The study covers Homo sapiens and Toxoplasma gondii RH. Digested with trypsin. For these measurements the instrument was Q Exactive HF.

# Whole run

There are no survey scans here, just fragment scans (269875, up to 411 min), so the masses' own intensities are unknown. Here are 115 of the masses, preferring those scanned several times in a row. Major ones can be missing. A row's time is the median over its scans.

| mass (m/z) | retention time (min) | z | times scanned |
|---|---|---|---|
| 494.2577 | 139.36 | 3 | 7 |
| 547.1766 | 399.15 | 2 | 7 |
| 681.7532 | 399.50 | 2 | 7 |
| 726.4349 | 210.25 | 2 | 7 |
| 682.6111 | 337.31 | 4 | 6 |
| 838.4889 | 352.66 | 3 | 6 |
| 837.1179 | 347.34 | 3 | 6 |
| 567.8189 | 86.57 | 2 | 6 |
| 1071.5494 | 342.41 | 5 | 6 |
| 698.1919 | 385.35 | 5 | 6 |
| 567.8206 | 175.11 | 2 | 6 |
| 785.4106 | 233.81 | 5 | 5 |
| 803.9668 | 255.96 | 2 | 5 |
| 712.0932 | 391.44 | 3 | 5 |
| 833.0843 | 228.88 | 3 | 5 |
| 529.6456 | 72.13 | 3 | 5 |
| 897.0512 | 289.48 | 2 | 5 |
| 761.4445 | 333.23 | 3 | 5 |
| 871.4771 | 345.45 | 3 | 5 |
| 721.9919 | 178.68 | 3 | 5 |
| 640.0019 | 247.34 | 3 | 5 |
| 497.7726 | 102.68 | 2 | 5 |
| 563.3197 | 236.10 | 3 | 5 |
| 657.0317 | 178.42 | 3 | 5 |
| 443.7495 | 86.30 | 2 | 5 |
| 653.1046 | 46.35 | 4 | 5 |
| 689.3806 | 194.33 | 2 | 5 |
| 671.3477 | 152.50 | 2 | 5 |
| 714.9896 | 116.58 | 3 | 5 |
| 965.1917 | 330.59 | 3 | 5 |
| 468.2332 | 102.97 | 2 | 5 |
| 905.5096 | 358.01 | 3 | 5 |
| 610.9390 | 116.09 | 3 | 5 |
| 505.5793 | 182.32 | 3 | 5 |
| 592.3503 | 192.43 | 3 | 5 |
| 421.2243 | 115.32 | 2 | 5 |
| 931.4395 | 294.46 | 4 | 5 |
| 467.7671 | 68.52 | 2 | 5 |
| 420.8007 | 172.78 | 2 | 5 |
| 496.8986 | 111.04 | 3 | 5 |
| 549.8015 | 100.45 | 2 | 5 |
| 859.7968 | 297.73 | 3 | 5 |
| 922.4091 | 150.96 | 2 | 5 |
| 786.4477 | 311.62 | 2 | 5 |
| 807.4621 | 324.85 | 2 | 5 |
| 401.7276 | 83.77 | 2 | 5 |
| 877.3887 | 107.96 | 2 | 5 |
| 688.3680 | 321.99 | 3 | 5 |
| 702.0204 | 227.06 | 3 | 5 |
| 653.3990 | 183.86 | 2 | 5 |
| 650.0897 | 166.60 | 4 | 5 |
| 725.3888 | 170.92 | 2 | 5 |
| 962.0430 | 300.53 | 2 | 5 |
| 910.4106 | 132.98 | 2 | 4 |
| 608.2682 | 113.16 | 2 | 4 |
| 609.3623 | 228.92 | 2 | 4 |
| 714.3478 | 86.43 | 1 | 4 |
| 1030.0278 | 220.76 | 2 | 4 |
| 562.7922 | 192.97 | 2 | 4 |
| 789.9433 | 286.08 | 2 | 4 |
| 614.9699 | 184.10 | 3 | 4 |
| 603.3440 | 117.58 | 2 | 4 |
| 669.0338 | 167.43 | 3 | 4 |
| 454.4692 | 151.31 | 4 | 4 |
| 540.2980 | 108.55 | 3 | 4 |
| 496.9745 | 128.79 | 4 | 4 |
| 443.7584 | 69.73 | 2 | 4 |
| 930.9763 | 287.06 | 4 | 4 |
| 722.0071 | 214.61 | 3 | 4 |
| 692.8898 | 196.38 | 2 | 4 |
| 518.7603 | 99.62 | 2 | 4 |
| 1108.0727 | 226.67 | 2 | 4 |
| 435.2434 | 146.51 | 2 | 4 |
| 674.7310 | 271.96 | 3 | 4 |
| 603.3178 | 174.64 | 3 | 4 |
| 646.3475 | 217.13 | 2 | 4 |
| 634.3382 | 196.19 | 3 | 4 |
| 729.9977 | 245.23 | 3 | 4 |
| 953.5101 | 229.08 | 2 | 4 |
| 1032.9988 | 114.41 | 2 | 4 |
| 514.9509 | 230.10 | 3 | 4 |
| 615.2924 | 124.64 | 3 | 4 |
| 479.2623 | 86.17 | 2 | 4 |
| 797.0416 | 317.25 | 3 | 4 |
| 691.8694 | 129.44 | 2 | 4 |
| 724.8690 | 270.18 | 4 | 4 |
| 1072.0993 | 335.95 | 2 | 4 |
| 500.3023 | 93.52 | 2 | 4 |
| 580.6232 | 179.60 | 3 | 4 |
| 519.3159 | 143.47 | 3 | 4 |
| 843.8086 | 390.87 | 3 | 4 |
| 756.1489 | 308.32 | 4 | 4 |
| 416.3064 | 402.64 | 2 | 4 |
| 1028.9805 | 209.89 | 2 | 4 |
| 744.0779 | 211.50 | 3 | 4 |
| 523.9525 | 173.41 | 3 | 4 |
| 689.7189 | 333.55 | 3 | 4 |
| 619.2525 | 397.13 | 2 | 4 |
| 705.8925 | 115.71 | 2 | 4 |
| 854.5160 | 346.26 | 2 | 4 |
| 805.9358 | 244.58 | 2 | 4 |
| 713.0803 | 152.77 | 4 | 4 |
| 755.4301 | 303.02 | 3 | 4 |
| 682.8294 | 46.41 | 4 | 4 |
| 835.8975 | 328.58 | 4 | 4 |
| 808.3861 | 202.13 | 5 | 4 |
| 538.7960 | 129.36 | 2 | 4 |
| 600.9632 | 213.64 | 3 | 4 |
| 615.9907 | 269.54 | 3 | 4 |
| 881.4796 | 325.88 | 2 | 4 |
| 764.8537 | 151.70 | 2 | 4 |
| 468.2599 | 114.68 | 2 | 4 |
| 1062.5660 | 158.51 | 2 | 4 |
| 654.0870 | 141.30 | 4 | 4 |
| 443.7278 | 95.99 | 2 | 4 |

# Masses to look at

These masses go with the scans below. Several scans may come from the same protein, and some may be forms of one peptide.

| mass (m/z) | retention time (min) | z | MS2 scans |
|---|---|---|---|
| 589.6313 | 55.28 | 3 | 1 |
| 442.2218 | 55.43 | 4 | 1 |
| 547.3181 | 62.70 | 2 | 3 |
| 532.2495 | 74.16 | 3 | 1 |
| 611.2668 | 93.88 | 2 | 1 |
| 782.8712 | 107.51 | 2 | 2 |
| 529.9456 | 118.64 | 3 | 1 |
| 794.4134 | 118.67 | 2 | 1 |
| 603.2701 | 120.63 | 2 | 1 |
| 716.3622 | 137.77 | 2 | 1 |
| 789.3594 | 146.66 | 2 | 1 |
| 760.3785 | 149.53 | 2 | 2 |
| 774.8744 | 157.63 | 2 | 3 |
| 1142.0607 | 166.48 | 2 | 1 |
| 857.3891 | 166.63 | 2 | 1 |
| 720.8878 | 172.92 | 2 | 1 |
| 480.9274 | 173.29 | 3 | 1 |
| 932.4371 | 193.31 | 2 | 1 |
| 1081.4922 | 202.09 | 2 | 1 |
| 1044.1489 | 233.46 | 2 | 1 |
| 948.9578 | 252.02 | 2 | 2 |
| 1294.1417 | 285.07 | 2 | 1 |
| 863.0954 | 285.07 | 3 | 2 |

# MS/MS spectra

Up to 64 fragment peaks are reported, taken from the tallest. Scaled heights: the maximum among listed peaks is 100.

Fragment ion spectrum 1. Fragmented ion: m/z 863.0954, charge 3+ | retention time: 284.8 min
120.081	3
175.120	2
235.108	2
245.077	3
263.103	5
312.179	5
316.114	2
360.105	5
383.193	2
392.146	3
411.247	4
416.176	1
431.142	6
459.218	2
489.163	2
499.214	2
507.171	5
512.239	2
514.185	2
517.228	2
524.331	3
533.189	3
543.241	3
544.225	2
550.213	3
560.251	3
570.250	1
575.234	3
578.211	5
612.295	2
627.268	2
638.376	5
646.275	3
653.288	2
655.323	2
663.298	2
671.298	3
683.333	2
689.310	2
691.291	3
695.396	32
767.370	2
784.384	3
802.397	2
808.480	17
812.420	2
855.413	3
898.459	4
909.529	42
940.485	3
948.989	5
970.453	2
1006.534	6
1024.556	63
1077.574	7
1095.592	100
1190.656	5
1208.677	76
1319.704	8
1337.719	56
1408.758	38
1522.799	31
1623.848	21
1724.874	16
Matched peaks: Imm-F = 120.081 | y1 = 175.120 | a2 = 235.108 | internal DE = 245.077 | b2 = 263.103 | y2 = 312.179 | internal EDA = 316.114 | internal DED = 360.105 | b3 = 392.146 | y3 = 411.247 | internal TNAE = 416.176 | internal DEDA = 431.142 | b4-H2O = 489.163 | b4 = 507.171 | y4 = 524.331 | a5 = 550.213 | b5 = 578.211 | y5 = 638.376 | a6 = 663.298 | b6 = 691.291 | y6 = 695.396 | y7 = 808.480 | y15(2+) = 812.420 | y8 = 909.529 | y18-NH3(2+) = 940.485 | y18(2+) = 948.989 | y9 = 1024.556 | y10-H2O = 1077.574 | y10 = 1095.592 | y11-H2O = 1190.656 | y11 = 1208.677 | y12-H2O = 1319.704 | y12 = 1337.719 | y13 = 1408.758 | y14 = 1522.799 | y15 = 1623.848
Putative peptide: FDEDALTATTNAELADTLGNLVHR
Certainty: very high

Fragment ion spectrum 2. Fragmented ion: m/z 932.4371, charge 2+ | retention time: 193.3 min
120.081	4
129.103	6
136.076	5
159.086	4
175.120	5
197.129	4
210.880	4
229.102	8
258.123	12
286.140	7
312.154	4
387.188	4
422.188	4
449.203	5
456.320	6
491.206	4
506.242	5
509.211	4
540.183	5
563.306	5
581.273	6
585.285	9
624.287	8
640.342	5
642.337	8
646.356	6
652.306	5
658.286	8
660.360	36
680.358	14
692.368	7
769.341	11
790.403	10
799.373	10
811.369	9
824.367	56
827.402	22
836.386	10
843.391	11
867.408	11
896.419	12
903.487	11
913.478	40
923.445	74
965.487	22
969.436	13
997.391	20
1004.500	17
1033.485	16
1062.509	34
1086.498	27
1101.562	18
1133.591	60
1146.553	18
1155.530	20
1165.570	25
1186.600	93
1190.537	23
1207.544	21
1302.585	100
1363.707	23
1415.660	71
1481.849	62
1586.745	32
Matched peaks: Imm-Y = 136.076 | y1 = 175.120 | b3 = 286.140 | b4 = 449.203 | internal YVGW = 506.242 | y4 = 581.273 | y6 = 824.367 | y7 = 923.445 | y8 = 1086.498 | y10 = 1302.585 | y11 = 1415.660
Putative peptide: GDIYLDTYVGWYNER
Certainty: very high

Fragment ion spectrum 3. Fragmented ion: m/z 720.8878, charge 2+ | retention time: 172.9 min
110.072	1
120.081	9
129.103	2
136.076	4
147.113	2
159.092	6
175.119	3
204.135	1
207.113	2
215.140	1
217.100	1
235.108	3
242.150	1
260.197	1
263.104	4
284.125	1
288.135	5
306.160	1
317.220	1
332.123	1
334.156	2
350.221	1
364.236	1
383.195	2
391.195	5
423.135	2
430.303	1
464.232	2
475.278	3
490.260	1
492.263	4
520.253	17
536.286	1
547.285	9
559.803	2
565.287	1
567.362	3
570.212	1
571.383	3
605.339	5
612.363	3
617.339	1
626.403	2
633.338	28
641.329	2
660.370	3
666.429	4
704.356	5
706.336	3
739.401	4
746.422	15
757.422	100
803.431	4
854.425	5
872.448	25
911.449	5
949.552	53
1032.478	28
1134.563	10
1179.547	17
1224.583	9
Matched peaks: Imm-H = 110.072 | Imm-F = 120.081 | y1-H2O = 129.103 | y1 = 147.113 | Imm-W = 159.092 | y2 = 204.135 | internal PAD = 284.125 | b3-H2O = 288.135 | y3 = 317.220 | internal VHI = 350.221 | internal HII = 364.236 | internal PADV = 383.195 | y4 = 430.303 | y9(2+) = 475.278 | internal PADVH = 520.253 | y10-NH3(2+) = 559.803 | y5 = 567.362 | y11-NH3(2+) = 633.338 | y6 = 666.429 | y9 = 949.552
Putative peptide: ASFWPADVHIIGK
Certainty: very high
Another precursor seems to contribute: FDFC(+57.02)DPLGVSER (2+), giving y1 = 175.119 | b2 = 263.104 | y3 = 391.195 | y4 = 490.260 | y5 = 547.285 | y6 = 660.370 | y7 = 757.422 | y8 = 872.448 | y9 = 1032.478 | y10 = 1179.547

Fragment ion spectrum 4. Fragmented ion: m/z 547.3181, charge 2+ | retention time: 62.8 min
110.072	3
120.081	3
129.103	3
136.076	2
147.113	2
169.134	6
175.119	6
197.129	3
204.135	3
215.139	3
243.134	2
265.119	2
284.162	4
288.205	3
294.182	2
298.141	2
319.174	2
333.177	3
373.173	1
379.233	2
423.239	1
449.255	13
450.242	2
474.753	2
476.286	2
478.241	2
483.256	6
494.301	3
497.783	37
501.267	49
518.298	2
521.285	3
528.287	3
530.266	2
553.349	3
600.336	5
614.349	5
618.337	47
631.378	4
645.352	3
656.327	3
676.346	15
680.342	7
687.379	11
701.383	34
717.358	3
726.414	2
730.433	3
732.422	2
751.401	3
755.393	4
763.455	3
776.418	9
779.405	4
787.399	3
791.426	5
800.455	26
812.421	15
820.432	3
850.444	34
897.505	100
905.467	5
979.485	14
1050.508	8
Matched peaks: y1-H2O = 129.103 | y1 = 147.113 | a2 = 169.134 | b2 = 197.129 | y2 = 204.135 | internal PVS = 284.162 | b3 = 294.182 | internal PAE = 298.141 | y3 = 333.177 | y9(2+) = 449.255 | y5-H2O = 483.256 | internal PPVSL = 494.301 | y10(2+) = 497.783 | y5 = 501.267 | y6 = 614.349 | y7 = 701.383 | y8 = 800.455 | y9 = 897.505
Putative peptide: VPPVSLPAEGK
Certainty: very high

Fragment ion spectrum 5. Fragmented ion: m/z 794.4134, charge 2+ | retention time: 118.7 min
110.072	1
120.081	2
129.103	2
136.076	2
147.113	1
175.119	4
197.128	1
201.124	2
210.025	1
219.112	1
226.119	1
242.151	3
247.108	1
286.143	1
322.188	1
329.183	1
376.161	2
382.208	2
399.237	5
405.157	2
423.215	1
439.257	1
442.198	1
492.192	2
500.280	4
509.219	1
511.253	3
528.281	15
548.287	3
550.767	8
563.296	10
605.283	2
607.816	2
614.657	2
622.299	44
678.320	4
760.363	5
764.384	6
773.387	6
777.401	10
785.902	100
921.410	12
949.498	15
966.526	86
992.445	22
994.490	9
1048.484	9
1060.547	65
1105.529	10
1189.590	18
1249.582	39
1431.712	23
Matched peaks: y1 = 175.119 | internal LS = 201.124 | b3-NH3 = 382.208 | b3 = 399.237 | y3-NH3 = 405.157 | internal PLLD = 439.257 | y4-NH3 = 492.192 | a4 = 500.280 | y4 = 509.219 | b4-NH3 = 511.253 | b4 = 528.281 | y5 = 622.299 | precursor-NH3(2+) = 785.902 | b8-NH3 = 949.498 | b8 = 966.526 | y9 = 1060.547 | y10 = 1189.590 | y12 = 1431.712
Putative peptide: RLEEPLLDLSC(+57.02)SR
Certainty: very high

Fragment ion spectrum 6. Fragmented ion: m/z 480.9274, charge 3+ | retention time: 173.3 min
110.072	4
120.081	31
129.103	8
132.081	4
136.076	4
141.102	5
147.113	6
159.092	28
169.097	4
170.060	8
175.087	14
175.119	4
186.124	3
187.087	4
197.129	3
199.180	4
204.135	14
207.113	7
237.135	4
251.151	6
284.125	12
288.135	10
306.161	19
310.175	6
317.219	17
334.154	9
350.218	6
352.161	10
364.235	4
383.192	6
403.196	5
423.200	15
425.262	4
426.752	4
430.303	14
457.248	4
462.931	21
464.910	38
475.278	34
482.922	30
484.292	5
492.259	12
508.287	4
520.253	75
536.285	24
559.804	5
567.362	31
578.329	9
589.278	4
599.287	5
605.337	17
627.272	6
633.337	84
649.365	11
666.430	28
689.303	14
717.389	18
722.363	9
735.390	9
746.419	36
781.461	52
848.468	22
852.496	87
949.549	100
Same neutral mass as scan 3, in a different charge state and at about the same time. Shared peaks include that scan's y1, y2, y3, y4, y5, y6, y9 and y9(2+).
Matched peaks: Imm-H = 110.072 | Imm-F = 120.081 | y1-H2O = 129.103 | internal PA-CO = 141.102 | y1 = 147.113 | Imm-W = 159.092 | internal PA = 169.097 | y2-H2O = 186.124 | y2 = 204.135 | internal VH = 237.135 | internal HI = 251.151 | internal PAD = 284.125 | b3-H2O = 288.135 | internal FW-CO = 306.161 | y3 = 317.219 | internal FW = 334.154 | internal VHI = 350.218 | internal DVH = 352.161 | internal HII = 364.235 | internal PADV = 383.192 | internal ADVH = 423.200 | y8(2+) = 426.752 | y4 = 430.303 | y12(3+) = 457.248 | y9(2+) = 475.278 | internal PADVH = 520.253 | y10-NH3(2+) = 559.804 | y5 = 567.362 | b5 = 589.278 | y11-NH3(2+) = 633.337 | y6 = 666.430 | y7 = 781.461 | y8 = 852.496 | y9 = 949.549
Putative peptide: ASFWPADVHIIGK
Certainty: very high

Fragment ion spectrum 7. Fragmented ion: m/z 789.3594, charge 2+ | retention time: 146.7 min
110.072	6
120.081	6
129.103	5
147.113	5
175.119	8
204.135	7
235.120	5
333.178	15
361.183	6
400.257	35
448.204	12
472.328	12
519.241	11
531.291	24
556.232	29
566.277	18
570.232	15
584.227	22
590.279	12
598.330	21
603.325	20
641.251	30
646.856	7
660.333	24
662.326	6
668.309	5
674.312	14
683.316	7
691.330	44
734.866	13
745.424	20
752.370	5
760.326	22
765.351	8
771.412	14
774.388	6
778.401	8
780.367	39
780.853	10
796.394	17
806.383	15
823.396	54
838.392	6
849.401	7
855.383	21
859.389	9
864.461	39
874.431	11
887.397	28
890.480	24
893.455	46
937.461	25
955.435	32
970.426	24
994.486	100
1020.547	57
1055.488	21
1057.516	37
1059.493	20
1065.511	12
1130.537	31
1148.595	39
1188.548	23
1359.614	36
Matched peaks: Imm-H = 110.072 | Imm-F = 120.081 | y1-H2O = 129.103 | y1 = 147.113 | y3 = 333.178 | y4 = 448.204 | y5 = 519.241 | a5 = 556.232 | y11(2+) = 566.277 | b5 = 584.227 | y6 = 590.279 | b6 = 641.251 | y7 = 691.330 | precursor-NH3(2+) = 780.853 | a8 = 859.389 | b8 = 887.397 | y9 = 937.461 | b9-H2O = 970.426 | y10 = 994.486
Putative peptide: C(+39.99)VFGHGFVTAADGEK
Certainty: moderate

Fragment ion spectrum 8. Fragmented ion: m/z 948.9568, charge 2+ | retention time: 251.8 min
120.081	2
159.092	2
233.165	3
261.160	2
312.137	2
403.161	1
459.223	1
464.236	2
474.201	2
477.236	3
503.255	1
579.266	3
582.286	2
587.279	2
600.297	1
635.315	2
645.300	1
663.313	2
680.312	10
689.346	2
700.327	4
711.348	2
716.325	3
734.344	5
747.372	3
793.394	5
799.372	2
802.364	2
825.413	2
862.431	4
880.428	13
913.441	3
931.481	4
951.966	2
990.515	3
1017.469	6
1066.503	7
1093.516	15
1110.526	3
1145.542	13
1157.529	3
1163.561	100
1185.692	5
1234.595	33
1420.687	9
Matched peaks: Imm-F = 120.081 | Imm-W = 159.092 | a2 = 233.165 | b2 = 261.160 | internal TDW = 403.161 | b4-H2O = 459.223 | y4 = 464.236 | internal TDWA = 474.201 | b4 = 477.236 | y5 = 579.266 | y10(2+) = 582.286 | a5 = 635.315 | b5-H2O = 645.300 | b5 = 663.313 | y6 = 680.312 | internal PWSLTD = 700.327 | b6 = 734.344 | y7 = 793.394 | y8 = 880.428 | b8 = 1017.469 | y9 = 1066.503 | y10-H2O = 1145.542 | y10 = 1163.561 | y11 = 1234.595 | y12 = 1420.687
Putative peptide: FLTDWAPWSLTDSTEK
Certainty: very high

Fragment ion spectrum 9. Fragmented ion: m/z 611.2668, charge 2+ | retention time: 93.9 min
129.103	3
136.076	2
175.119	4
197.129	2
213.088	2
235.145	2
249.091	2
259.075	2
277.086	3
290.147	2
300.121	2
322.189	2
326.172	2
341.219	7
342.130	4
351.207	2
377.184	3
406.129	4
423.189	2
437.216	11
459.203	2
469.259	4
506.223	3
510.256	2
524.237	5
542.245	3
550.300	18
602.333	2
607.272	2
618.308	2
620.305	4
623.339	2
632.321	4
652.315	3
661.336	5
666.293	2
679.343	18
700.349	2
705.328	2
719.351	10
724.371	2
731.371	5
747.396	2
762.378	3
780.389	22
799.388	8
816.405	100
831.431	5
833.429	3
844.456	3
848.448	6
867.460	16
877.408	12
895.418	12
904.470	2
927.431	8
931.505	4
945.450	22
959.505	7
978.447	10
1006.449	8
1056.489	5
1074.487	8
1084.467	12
Matched peaks: Imm-Y = 136.076 | y1 = 175.119 | b2-CH4SO = 213.088 | a2 = 249.091 | b2-H2O = 259.075 | b2 = 277.086 | y2 = 322.189 | b3-CH4SO = 342.130 | b3 = 406.129 | y3 = 469.259 | y4 = 632.321 | y5 = 719.351 | y6 = 816.405 | y7-H2O = 927.431 | y7 = 945.450 | y8-H2O = 1056.489 | y8 = 1074.487
Putative peptide: M(+15.99)EEPSYFFR
Certainty: very high
Another precursor seems to contribute: VYNIEFNPPK (2+), giving y3 = 341.219 | b3 = 377.184 | y5 = 602.333 | y6 = 731.371 | y7 = 844.456

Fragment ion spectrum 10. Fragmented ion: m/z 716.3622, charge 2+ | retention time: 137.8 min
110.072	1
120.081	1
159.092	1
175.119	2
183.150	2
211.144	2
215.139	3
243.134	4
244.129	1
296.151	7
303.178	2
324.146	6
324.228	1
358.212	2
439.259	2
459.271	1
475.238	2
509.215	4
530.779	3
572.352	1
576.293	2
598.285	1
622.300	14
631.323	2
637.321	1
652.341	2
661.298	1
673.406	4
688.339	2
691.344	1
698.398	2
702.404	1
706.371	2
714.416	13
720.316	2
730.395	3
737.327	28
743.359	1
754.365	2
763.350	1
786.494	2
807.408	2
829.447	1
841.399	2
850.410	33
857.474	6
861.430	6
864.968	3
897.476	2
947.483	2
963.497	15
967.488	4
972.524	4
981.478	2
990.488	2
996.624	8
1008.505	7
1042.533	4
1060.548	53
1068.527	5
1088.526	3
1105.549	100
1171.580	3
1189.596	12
Relative to scan 5, this peptide measures about 156.10 Da lighter. Recurring here: scan 5's y1, y4, y5, y9 and y10. Moved by the same mass: scan 5's b3 to 243.134 (b2 here).
Matched peaks: y1 = 175.119 | internal PL-CO = 183.150 | internal PL = 211.144 | a2 = 215.139 | b2 = 243.134 | internal PLL = 324.228 | internal PLLD = 439.259 | y4 = 509.215 | y9(2+) = 530.779 | y5 = 622.300 | y6 = 737.327 | y7 = 850.410 | y8 = 963.497 | y9-H2O = 1042.533 | y9 = 1060.548 | y10-H2O = 1171.580 | y10 = 1189.596
Putative peptide: LEEPLLDLSC(+57.02)SR
Certainty: very high

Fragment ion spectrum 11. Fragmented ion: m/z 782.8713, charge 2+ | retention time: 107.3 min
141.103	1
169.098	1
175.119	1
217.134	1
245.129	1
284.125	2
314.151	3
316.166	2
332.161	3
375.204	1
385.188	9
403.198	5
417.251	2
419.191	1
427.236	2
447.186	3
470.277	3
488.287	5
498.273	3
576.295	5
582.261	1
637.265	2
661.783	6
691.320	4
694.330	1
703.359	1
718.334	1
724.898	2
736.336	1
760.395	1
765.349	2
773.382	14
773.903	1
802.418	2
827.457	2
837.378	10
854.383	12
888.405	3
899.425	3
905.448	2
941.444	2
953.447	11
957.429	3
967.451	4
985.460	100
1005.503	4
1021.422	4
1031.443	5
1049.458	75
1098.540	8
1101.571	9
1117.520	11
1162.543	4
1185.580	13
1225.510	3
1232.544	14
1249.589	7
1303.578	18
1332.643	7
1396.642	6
Matched peaks: a2 = 141.103 | b2 = 169.098 | y1 = 175.119 | internal PFS-H2O = 314.151 | b3 = 316.166 | internal PFS = 332.161 | a4 = 375.204 | b4-H2O = 385.188 | b4 = 403.198 | y7(2+) = 419.191 | b5-H2O = 498.273 | y5 = 637.265 | y6 = 736.336 | y7-CH4SO = 773.382 | y7 = 837.378 | y8-CH4SO = 888.405 | y9-CH4SO = 985.460 | y9-H2O = 1031.443 | y9 = 1049.458 | y10-CH4SO = 1098.540 | y10 = 1162.543 | y11-CH4SO = 1185.580 | y11-NH3 = 1232.544 | y12-CH4SO = 1332.643 | y12 = 1396.642
Putative peptide: APFSIPDTVGEM(+15.99)ER
Certainty: very high

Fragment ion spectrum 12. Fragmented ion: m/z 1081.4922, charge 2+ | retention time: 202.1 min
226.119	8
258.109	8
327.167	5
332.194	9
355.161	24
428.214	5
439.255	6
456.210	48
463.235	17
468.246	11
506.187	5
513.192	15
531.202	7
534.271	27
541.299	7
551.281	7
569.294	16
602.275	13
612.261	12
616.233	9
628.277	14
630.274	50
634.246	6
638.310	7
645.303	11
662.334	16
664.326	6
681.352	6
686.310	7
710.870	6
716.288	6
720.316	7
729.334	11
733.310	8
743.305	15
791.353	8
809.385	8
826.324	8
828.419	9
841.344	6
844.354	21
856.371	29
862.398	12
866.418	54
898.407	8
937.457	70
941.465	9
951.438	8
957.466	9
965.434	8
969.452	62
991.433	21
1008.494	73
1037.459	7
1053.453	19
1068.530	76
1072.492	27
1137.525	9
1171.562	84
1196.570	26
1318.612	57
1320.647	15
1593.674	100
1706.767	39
Matched peaks: internal PQ = 226.119 | internal QE = 258.109 | b3 = 327.167 | y3 = 332.194 | internal PQE = 355.161 | a4 = 428.214 | b4 = 456.210 | y4 = 463.235 | internal PQEI = 468.246 | y5 = 534.271 | a5 = 541.299 | b5-H2O = 551.281 | b5 = 569.294 | internal PQEIC(+57.02) = 628.277 | y6-NH3 = 645.303 | y6 = 662.334 | b6 = 729.334 | internal PQEIC(+57.02)D = 743.305 | b7 = 844.354 | y8 = 866.418 | y9 = 937.457 | b8 = 991.433 | y10 = 1008.494 | precursor-H2O(2+) = 1072.492 | y11 = 1171.562 | y12 = 1318.612 | y14 = 1593.674 | y15 = 1706.767
Putative peptide: TPQEIC(+57.02)DFYAAGFQAMNAK
Certainty: very high
Another precursor seems to contribute: KGDDDVPELVQNFEDVSEQ (2+), giving b5 = 531.202 | b6 = 630.274 | b8 = 856.371 | b9 = 969.452 | b10 = 1068.530

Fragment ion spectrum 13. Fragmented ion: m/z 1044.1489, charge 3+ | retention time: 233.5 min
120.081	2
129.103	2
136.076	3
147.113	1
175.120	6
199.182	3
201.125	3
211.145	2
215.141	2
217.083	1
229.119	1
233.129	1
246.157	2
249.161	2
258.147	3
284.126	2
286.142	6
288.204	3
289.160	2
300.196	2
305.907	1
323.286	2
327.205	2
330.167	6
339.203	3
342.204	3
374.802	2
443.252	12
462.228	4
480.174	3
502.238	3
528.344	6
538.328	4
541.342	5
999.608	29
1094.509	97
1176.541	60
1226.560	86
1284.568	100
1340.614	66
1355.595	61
Matched peaks: Imm-F = 120.081 | Imm-Y = 136.076 | y1 = 175.120 | internal DI-CO = 201.125 | internal DT = 217.083 | internal DI = 229.119 | y2 = 246.157 | a3 = 258.147 | b3 = 286.142 | internal LDT = 330.167 | y4 = 462.228 | y18(2+) = 1094.509 | b19(2+) = 1176.541 | y20(2+) = 1226.560 | y22(2+) = 1340.614
Putative peptide: GDIYLDTYVGWYNEREETFVSESEAR via the M+2 peak
Certainty: high

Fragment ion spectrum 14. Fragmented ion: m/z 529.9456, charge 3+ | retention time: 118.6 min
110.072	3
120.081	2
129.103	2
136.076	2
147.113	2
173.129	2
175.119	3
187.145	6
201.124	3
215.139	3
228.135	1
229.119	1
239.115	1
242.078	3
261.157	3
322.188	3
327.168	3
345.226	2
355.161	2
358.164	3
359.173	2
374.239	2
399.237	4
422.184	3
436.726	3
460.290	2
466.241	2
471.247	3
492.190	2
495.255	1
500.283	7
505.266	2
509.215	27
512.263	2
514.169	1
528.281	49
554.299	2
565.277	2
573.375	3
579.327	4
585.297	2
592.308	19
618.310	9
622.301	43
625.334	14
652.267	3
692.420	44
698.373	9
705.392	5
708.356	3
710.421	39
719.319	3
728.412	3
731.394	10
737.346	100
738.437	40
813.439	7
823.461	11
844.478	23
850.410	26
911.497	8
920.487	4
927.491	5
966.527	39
The same neutral mass as scan 5, at another charge and at about the same time. Shared peaks include scan 5's b3, b4, b8, y1, y4 and y5.
Matched peaks: y1 = 175.119 | b3 = 399.237 | y3 = 422.184 | y4-NH3 = 492.190 | a4 = 500.283 | y4 = 509.215 | b4 = 528.281 | y5 = 622.301 | b5 = 625.334 | y6-H2O = 719.319 | y7 = 850.410 | b8 = 966.527
Putative peptide: RLEEPLLDLSC(+57.02)SR
Certainty: very high

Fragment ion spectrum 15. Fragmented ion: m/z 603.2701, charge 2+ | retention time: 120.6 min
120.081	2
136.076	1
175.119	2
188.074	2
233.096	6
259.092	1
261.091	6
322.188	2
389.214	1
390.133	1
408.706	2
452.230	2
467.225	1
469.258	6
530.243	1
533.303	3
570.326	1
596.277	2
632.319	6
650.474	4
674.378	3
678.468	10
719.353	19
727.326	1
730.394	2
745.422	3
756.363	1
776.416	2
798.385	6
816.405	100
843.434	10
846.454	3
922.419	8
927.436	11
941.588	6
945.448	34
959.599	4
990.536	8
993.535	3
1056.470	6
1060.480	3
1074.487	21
Compared with scan 9, this peptide measures about 15.99 Da lighter. The peaks in common include scan 9's y1, y2, y3, y4, y5, y6, y7 and y8. Shifted by that mass: scan 9's b2 to 261.091, b3 to 390.133.
Matched peaks: Imm-F = 120.081 | Imm-Y = 136.076 | y1 = 175.119 | a2 = 233.096 | internal EE = 259.092 | b2 = 261.091 | y2 = 322.188 | b3 = 390.133 | y6(2+) = 408.706 | y3-NH3 = 452.230 | y3 = 469.258 | y4 = 632.319 | y5 = 719.353 | y6 = 816.405 | y7-H2O = 927.436 | y7 = 945.448 | y8 = 1074.487
Putative peptide: MEEPSYFFR
Certainty: very high
Another precursor seems to contribute: VLVRPLPPSVAATLNQK (3+), giving y3 = 389.214 | b6 = 678.468 | y7 = 745.422 | b9 = 959.599

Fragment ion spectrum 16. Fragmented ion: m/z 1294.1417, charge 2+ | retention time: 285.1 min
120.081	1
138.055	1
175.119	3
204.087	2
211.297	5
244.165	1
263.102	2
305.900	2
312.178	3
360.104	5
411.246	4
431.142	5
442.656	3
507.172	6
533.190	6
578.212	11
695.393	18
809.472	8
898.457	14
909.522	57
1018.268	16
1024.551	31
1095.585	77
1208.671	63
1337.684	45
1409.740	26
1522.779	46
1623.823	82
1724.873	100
Same neutral mass as scan 1, at another charge and at about the same time. The peaks in common include that scan's y3, y6, y8, y9, y10, y11, y14 and y15.
Matched peaks: Imm-F = 120.081 | y1 = 175.119 | b2 = 263.102 | y2 = 312.178 | internal DED = 360.104 | y3 = 411.246 | internal DEDA = 431.142 | b4 = 507.172 | b5 = 578.212 | y6 = 695.393 | y17(2+) = 898.457 | y8 = 909.522 | y9 = 1024.551 | y10 = 1095.585 | y11 = 1208.671 | y14 = 1522.779 | y15 = 1623.823 | y16 = 1724.873
Putative peptide: FDEDALTATTNAELADTLGNLVHR
Certainty: very high

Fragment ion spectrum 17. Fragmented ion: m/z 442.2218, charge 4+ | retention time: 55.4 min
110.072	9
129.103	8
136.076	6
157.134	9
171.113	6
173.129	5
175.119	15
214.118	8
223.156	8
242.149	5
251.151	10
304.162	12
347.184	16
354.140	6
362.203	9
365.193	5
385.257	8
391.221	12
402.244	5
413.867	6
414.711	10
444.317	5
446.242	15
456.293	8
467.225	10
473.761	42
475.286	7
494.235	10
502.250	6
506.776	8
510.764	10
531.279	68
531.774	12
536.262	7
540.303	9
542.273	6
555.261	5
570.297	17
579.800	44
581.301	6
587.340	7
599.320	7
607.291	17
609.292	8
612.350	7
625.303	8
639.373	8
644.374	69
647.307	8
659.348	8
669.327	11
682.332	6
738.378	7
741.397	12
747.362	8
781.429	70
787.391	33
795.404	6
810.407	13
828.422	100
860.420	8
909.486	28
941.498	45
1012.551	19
Matched peaks: Imm-H = 110.072 | y1 = 175.119 | a2 = 223.156 | b2 = 251.151 | y2 = 304.162 | b3-H2O = 347.184 | b3 = 365.193 | y6-H2O(2+) = 391.221 | y7(2+) = 473.761 | b4 = 494.235 | y8(2+) = 531.279 | y9(2+) = 579.800 | y5-NH3 = 669.327 | y6-H2O = 781.429
Putative peptide: HINENPDFIRPEER
Certainty: very high

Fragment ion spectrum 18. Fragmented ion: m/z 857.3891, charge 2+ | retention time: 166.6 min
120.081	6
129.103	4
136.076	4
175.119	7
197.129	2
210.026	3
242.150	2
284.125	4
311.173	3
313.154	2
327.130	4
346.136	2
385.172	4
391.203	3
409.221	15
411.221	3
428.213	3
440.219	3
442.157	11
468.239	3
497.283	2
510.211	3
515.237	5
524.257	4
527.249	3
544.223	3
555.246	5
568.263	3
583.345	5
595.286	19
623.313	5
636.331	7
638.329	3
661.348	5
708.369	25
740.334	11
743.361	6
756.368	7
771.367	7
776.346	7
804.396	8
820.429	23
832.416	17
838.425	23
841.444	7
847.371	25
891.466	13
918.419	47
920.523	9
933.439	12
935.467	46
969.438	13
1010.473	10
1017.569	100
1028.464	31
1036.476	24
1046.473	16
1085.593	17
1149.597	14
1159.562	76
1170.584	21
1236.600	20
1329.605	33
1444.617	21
Matched peaks: Imm-F = 120.081 | y1 = 175.119 | b3 = 327.130 | y3-H2O = 391.203 | y3 = 409.221 | internal PNDI = 440.219 | b4 = 442.157 | y4 = 524.257 | a5 = 527.249 | b5 = 555.246 | y5 = 595.286 | y7 = 847.371 | y8 = 918.419 | y9-H2O = 1028.464 | y9 = 1046.473 | y10 = 1159.562
Putative peptide: DPNDILQAHDADSFR
Certainty: high

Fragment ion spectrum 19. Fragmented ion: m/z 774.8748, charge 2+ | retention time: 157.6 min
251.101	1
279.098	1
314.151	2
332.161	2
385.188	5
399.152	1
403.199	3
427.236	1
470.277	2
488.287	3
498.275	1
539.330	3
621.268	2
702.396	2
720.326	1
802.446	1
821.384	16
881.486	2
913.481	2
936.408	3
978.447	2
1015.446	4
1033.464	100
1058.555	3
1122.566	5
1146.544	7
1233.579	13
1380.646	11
Relative to scan 11, this peptide measures about 15.99 Da lighter. Shared peaks include that scan's b4. Shifted by that mass: that scan's y5 to 621.268, y7 to 821.384, y9 to 1033.464, y10 to 1146.544, y12 to 1380.646.
Matched peaks: internal PFS-H2O = 314.151 | internal PFS = 332.161 | b4-H2O = 385.188 | b4 = 403.199 | b5-H2O = 498.275 | y5 = 621.268 | y7 = 821.384 | y8 = 936.408 | y9-H2O = 1015.446 | y9 = 1033.464 | y10 = 1146.544 | y11 = 1233.579 | y12 = 1380.646
Putative peptide: APFSIPDTVGEMER
Certainty: very high

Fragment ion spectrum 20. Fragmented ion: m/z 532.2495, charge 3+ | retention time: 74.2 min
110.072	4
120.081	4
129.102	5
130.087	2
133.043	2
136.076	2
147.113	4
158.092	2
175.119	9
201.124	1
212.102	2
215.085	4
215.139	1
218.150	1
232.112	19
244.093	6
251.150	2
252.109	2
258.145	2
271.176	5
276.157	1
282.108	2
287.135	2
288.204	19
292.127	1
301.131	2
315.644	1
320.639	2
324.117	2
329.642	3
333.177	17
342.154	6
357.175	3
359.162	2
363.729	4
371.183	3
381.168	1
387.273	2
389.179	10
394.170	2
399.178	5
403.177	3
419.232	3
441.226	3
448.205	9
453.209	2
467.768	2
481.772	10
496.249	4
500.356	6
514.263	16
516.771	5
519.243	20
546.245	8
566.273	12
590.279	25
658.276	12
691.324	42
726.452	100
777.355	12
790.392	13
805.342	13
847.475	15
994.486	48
Matched peaks: Imm-H = 110.072 | Imm-F = 120.081 | y1-H2O = 129.102 | y1-NH3 = 130.087 | a1 = 133.043 | y1 = 147.113 | internal VT = 201.124 | a2 = 232.112 | internal ADG = 244.093 | internal GHG = 252.109 | y2-H2O = 258.145 | y2 = 276.157 | b5-H2O(2+) = 292.127 | b5(2+) = 301.131 | b6-H2O(2+) = 320.639 | b6(2+) = 329.642 | y3 = 333.177 | internal FGH = 342.154 | b7-H2O(2+) = 394.170 | internal FGHG = 399.178 | b7(2+) = 403.177 | internal FVTA = 419.232 | internal VFGH = 441.226 | y4 = 448.205 | y5 = 519.243 | y11(2+) = 566.273 | y6 = 590.279 | b6 = 658.276 | y7 = 691.324 | a7 = 777.355 | y8 = 790.392 | b7 = 805.342 | y10 = 994.486
Putative peptide: C(+57.02)VFGHGFVTAADGEK
Certainty: very high

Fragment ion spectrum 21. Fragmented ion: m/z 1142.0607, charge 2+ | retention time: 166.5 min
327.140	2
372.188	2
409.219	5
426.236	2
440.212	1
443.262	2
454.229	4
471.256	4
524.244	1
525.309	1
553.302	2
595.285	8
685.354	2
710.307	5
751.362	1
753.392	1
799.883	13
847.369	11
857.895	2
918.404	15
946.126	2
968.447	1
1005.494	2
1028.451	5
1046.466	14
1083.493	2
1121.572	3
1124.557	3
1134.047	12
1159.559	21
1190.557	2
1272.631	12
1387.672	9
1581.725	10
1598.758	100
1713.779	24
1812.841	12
Compared with scan 18, this peptide measures about 569.34 Da heavier. The peaks in common include that scan's y3, y4, y5, y7, y8, y9 and y10.
Matched peaks: b4 = 372.188 | y3 = 409.219 | internal PNDI = 440.212 | a5 = 443.262 | b5-NH3 = 454.229 | b5 = 471.256 | y4 = 524.244 | b6-NH3 = 553.302 | y5 = 595.285 | b7 = 685.354 | y6 = 710.307 | y13(2+) = 751.362 | y14(2+) = 799.883 | y7 = 847.369 | y8 = 918.404 | y9-H2O = 1028.451 | y9 = 1046.466 | b11 = 1124.557 | y10 = 1159.559 | y11 = 1272.631 | y12 = 1387.672 | y14-NH3 = 1581.725 | y14 = 1598.758 | y15 = 1713.779 | y16 = 1812.841
Putative peptide: SLGNVVDPNDILQAHDADSFR
Certainty: very high

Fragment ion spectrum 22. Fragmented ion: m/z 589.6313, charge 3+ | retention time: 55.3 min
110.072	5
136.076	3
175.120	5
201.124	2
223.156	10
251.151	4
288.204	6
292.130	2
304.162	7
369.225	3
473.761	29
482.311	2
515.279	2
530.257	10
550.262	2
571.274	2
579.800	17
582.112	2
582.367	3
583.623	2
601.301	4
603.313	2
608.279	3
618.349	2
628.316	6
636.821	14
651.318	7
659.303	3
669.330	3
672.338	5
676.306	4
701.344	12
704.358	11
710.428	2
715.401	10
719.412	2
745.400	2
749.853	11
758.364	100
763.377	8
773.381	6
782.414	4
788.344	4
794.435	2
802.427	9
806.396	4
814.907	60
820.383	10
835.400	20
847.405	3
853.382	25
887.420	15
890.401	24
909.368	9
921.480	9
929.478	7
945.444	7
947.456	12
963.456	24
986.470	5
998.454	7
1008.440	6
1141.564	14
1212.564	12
Matched peaks: Imm-H = 110.072 | y1 = 175.120 | a2 = 223.156 | b2 = 251.151 | y2 = 304.162 | y7(2+) = 473.761 | y4 = 530.257 | y9(2+) = 579.800 | precursor-NH3(3+) = 583.623 | b5 = 608.279 | y10(2+) = 636.821 | y5-NH3 = 669.330 | y11(2+) = 701.344 | y12-NH3(2+) = 749.853 | y12(2+) = 758.364 | y6-NH3 = 782.414 | y13-NH3(2+) = 806.396 | y13(2+) = 814.907 | y7-NH3 = 929.478 | y9-NH3 = 1141.564
Putative peptide: HINENPDFIRPEER via the M+1 peak
Certainty: very high

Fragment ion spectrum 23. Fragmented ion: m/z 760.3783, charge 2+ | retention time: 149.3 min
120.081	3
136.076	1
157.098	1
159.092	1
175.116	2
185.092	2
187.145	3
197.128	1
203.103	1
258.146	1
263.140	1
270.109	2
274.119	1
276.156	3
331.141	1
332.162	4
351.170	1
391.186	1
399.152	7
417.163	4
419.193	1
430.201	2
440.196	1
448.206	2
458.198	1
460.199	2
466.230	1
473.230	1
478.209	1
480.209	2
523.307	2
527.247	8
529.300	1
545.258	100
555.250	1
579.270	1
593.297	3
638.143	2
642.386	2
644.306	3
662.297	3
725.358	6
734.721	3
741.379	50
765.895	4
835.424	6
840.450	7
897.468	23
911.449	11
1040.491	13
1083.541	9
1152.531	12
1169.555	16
Matched peaks: Imm-F = 120.081 | internal GV = 157.098 | Imm-W = 159.092 | b2-H2O = 185.092 | internal VP = 197.128 | b2 = 203.103 | y2-H2O = 258.146 | internal PGD = 270.109 | internal SW = 274.119 | y2 = 276.156 | internal SWG = 331.141 | b3-H2O = 332.162 | y3 = 391.186 | internal PGDE = 399.152 | b4-H2O = 419.193 | y4 = 448.206 | internal PVPGD = 466.230 | internal FSWG = 478.209 | y5-H2O = 527.247 | y5 = 545.258 | b6-H2O = 662.297 | y7 = 741.379 | y8 = 840.450 | y9 = 897.468 | y10 = 1083.541
Putative peptide: TTFSWGVPVPGDEK
Certainty: very high

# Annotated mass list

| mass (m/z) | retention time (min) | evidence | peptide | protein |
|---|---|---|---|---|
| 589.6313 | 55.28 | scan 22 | HINENPDFIRPEER via the M+1 peak | methionine--tRNA ligase (A0A7J6KBX0) |
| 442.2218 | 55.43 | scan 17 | HINENPDFIRPEER | methionine--tRNA ligase (A0A7J6KBX0) |
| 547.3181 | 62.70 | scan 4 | VPPVSLPAEGK | methionine--tRNA ligase (A0A7J6KBX0) |
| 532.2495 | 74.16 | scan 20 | C(+57.02)VFGHGFVTAADGEK | methionine--tRNA ligase (A0A7J6KBX0) |
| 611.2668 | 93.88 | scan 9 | M(+15.99)EEPSYFFR | methionine--tRNA ligase (A0A7J6KBX0) |
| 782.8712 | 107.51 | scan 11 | APFSIPDTVGEM(+15.99)ER | methionine--tRNA ligase (A0A7J6KBX0) |
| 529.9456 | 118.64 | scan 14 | RLEEPLLDLSC(+57.02)SR | methionine--tRNA ligase (A0A7J6KBX0) |
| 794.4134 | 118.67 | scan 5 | RLEEPLLDLSC(+57.02)SR | methionine--tRNA ligase (A0A7J6KBX0) |
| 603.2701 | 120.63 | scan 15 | MEEPSYFFR | methionine--tRNA ligase (A0A7J6KBX0) |
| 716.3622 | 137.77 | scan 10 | LEEPLLDLSC(+57.02)SR | methionine--tRNA ligase (A0A7J6KBX0) |
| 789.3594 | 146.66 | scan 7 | C(+39.99)VFGHGFVTAADGEK (uncertain) | methionine--tRNA ligase (A0A7J6KBX0), if the peptide is right |
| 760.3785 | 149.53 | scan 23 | TTFSWGVPVPGDEK | methionine--tRNA ligase (A0A7J6KBX0) |
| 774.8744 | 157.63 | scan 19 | APFSIPDTVGEMER | methionine--tRNA ligase (A0A7J6KBX0) |
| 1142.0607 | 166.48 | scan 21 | SLGNVVDPNDILQAHDADSFR | methionine--tRNA ligase (A0A7J6KBX0) |
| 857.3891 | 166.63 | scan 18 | DPNDILQAHDADSFR | methionine--tRNA ligase (A0A7J6KBX0) |
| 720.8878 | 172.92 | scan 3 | ASFWPADVHIIGK | methionine--tRNA ligase (A0A7J6KBX0) |
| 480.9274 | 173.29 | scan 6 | ASFWPADVHIIGK | methionine--tRNA ligase (A0A7J6KBX0) |
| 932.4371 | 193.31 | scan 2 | GDIYLDTYVGWYNER | methionine--tRNA ligase (A0A7J6KBX0) |
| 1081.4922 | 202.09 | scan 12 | TPQEIC(+57.02)DFYAAGFQAMNAK | methionine--tRNA ligase (A0A7J6KBX0) |
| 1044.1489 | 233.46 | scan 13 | GDIYLDTYVGWYNEREETFVSESEAR via the M+2 peak | methionine--tRNA ligase (A0A7J6KBX0) |
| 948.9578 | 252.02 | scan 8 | FLTDWAPWSLTDSTEK | methionine--tRNA ligase (A0A7J6KBX0) |
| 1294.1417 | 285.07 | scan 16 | FDEDALTATTNAELADTLGNLVHR | methionine--tRNA ligase (A0A7J6KBX0) |
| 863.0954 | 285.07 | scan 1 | FDEDALTATTNAELADTLGNLVHR | methionine--tRNA ligase (A0A7J6KBX0) |

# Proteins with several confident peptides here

- Scans 1, 2, 3, 4, 5, 6, 8, 9, 10, 11, 12, 13, 14, 15, 16, 17, 18, 19, 20, 21, 22 and 23: 16 peptides of methionine--tRNA ligase (TGRH88_014140, A0A7J6KBX0, Toxoplasma gondii). These scans cover residues 339-357, 388-413, 429-437, 448-461, 468-494, 519-531, 555-569, 573-593, 608-631, 644-668 and 692-707 of its 976 residues. Scan 7 may belong here too.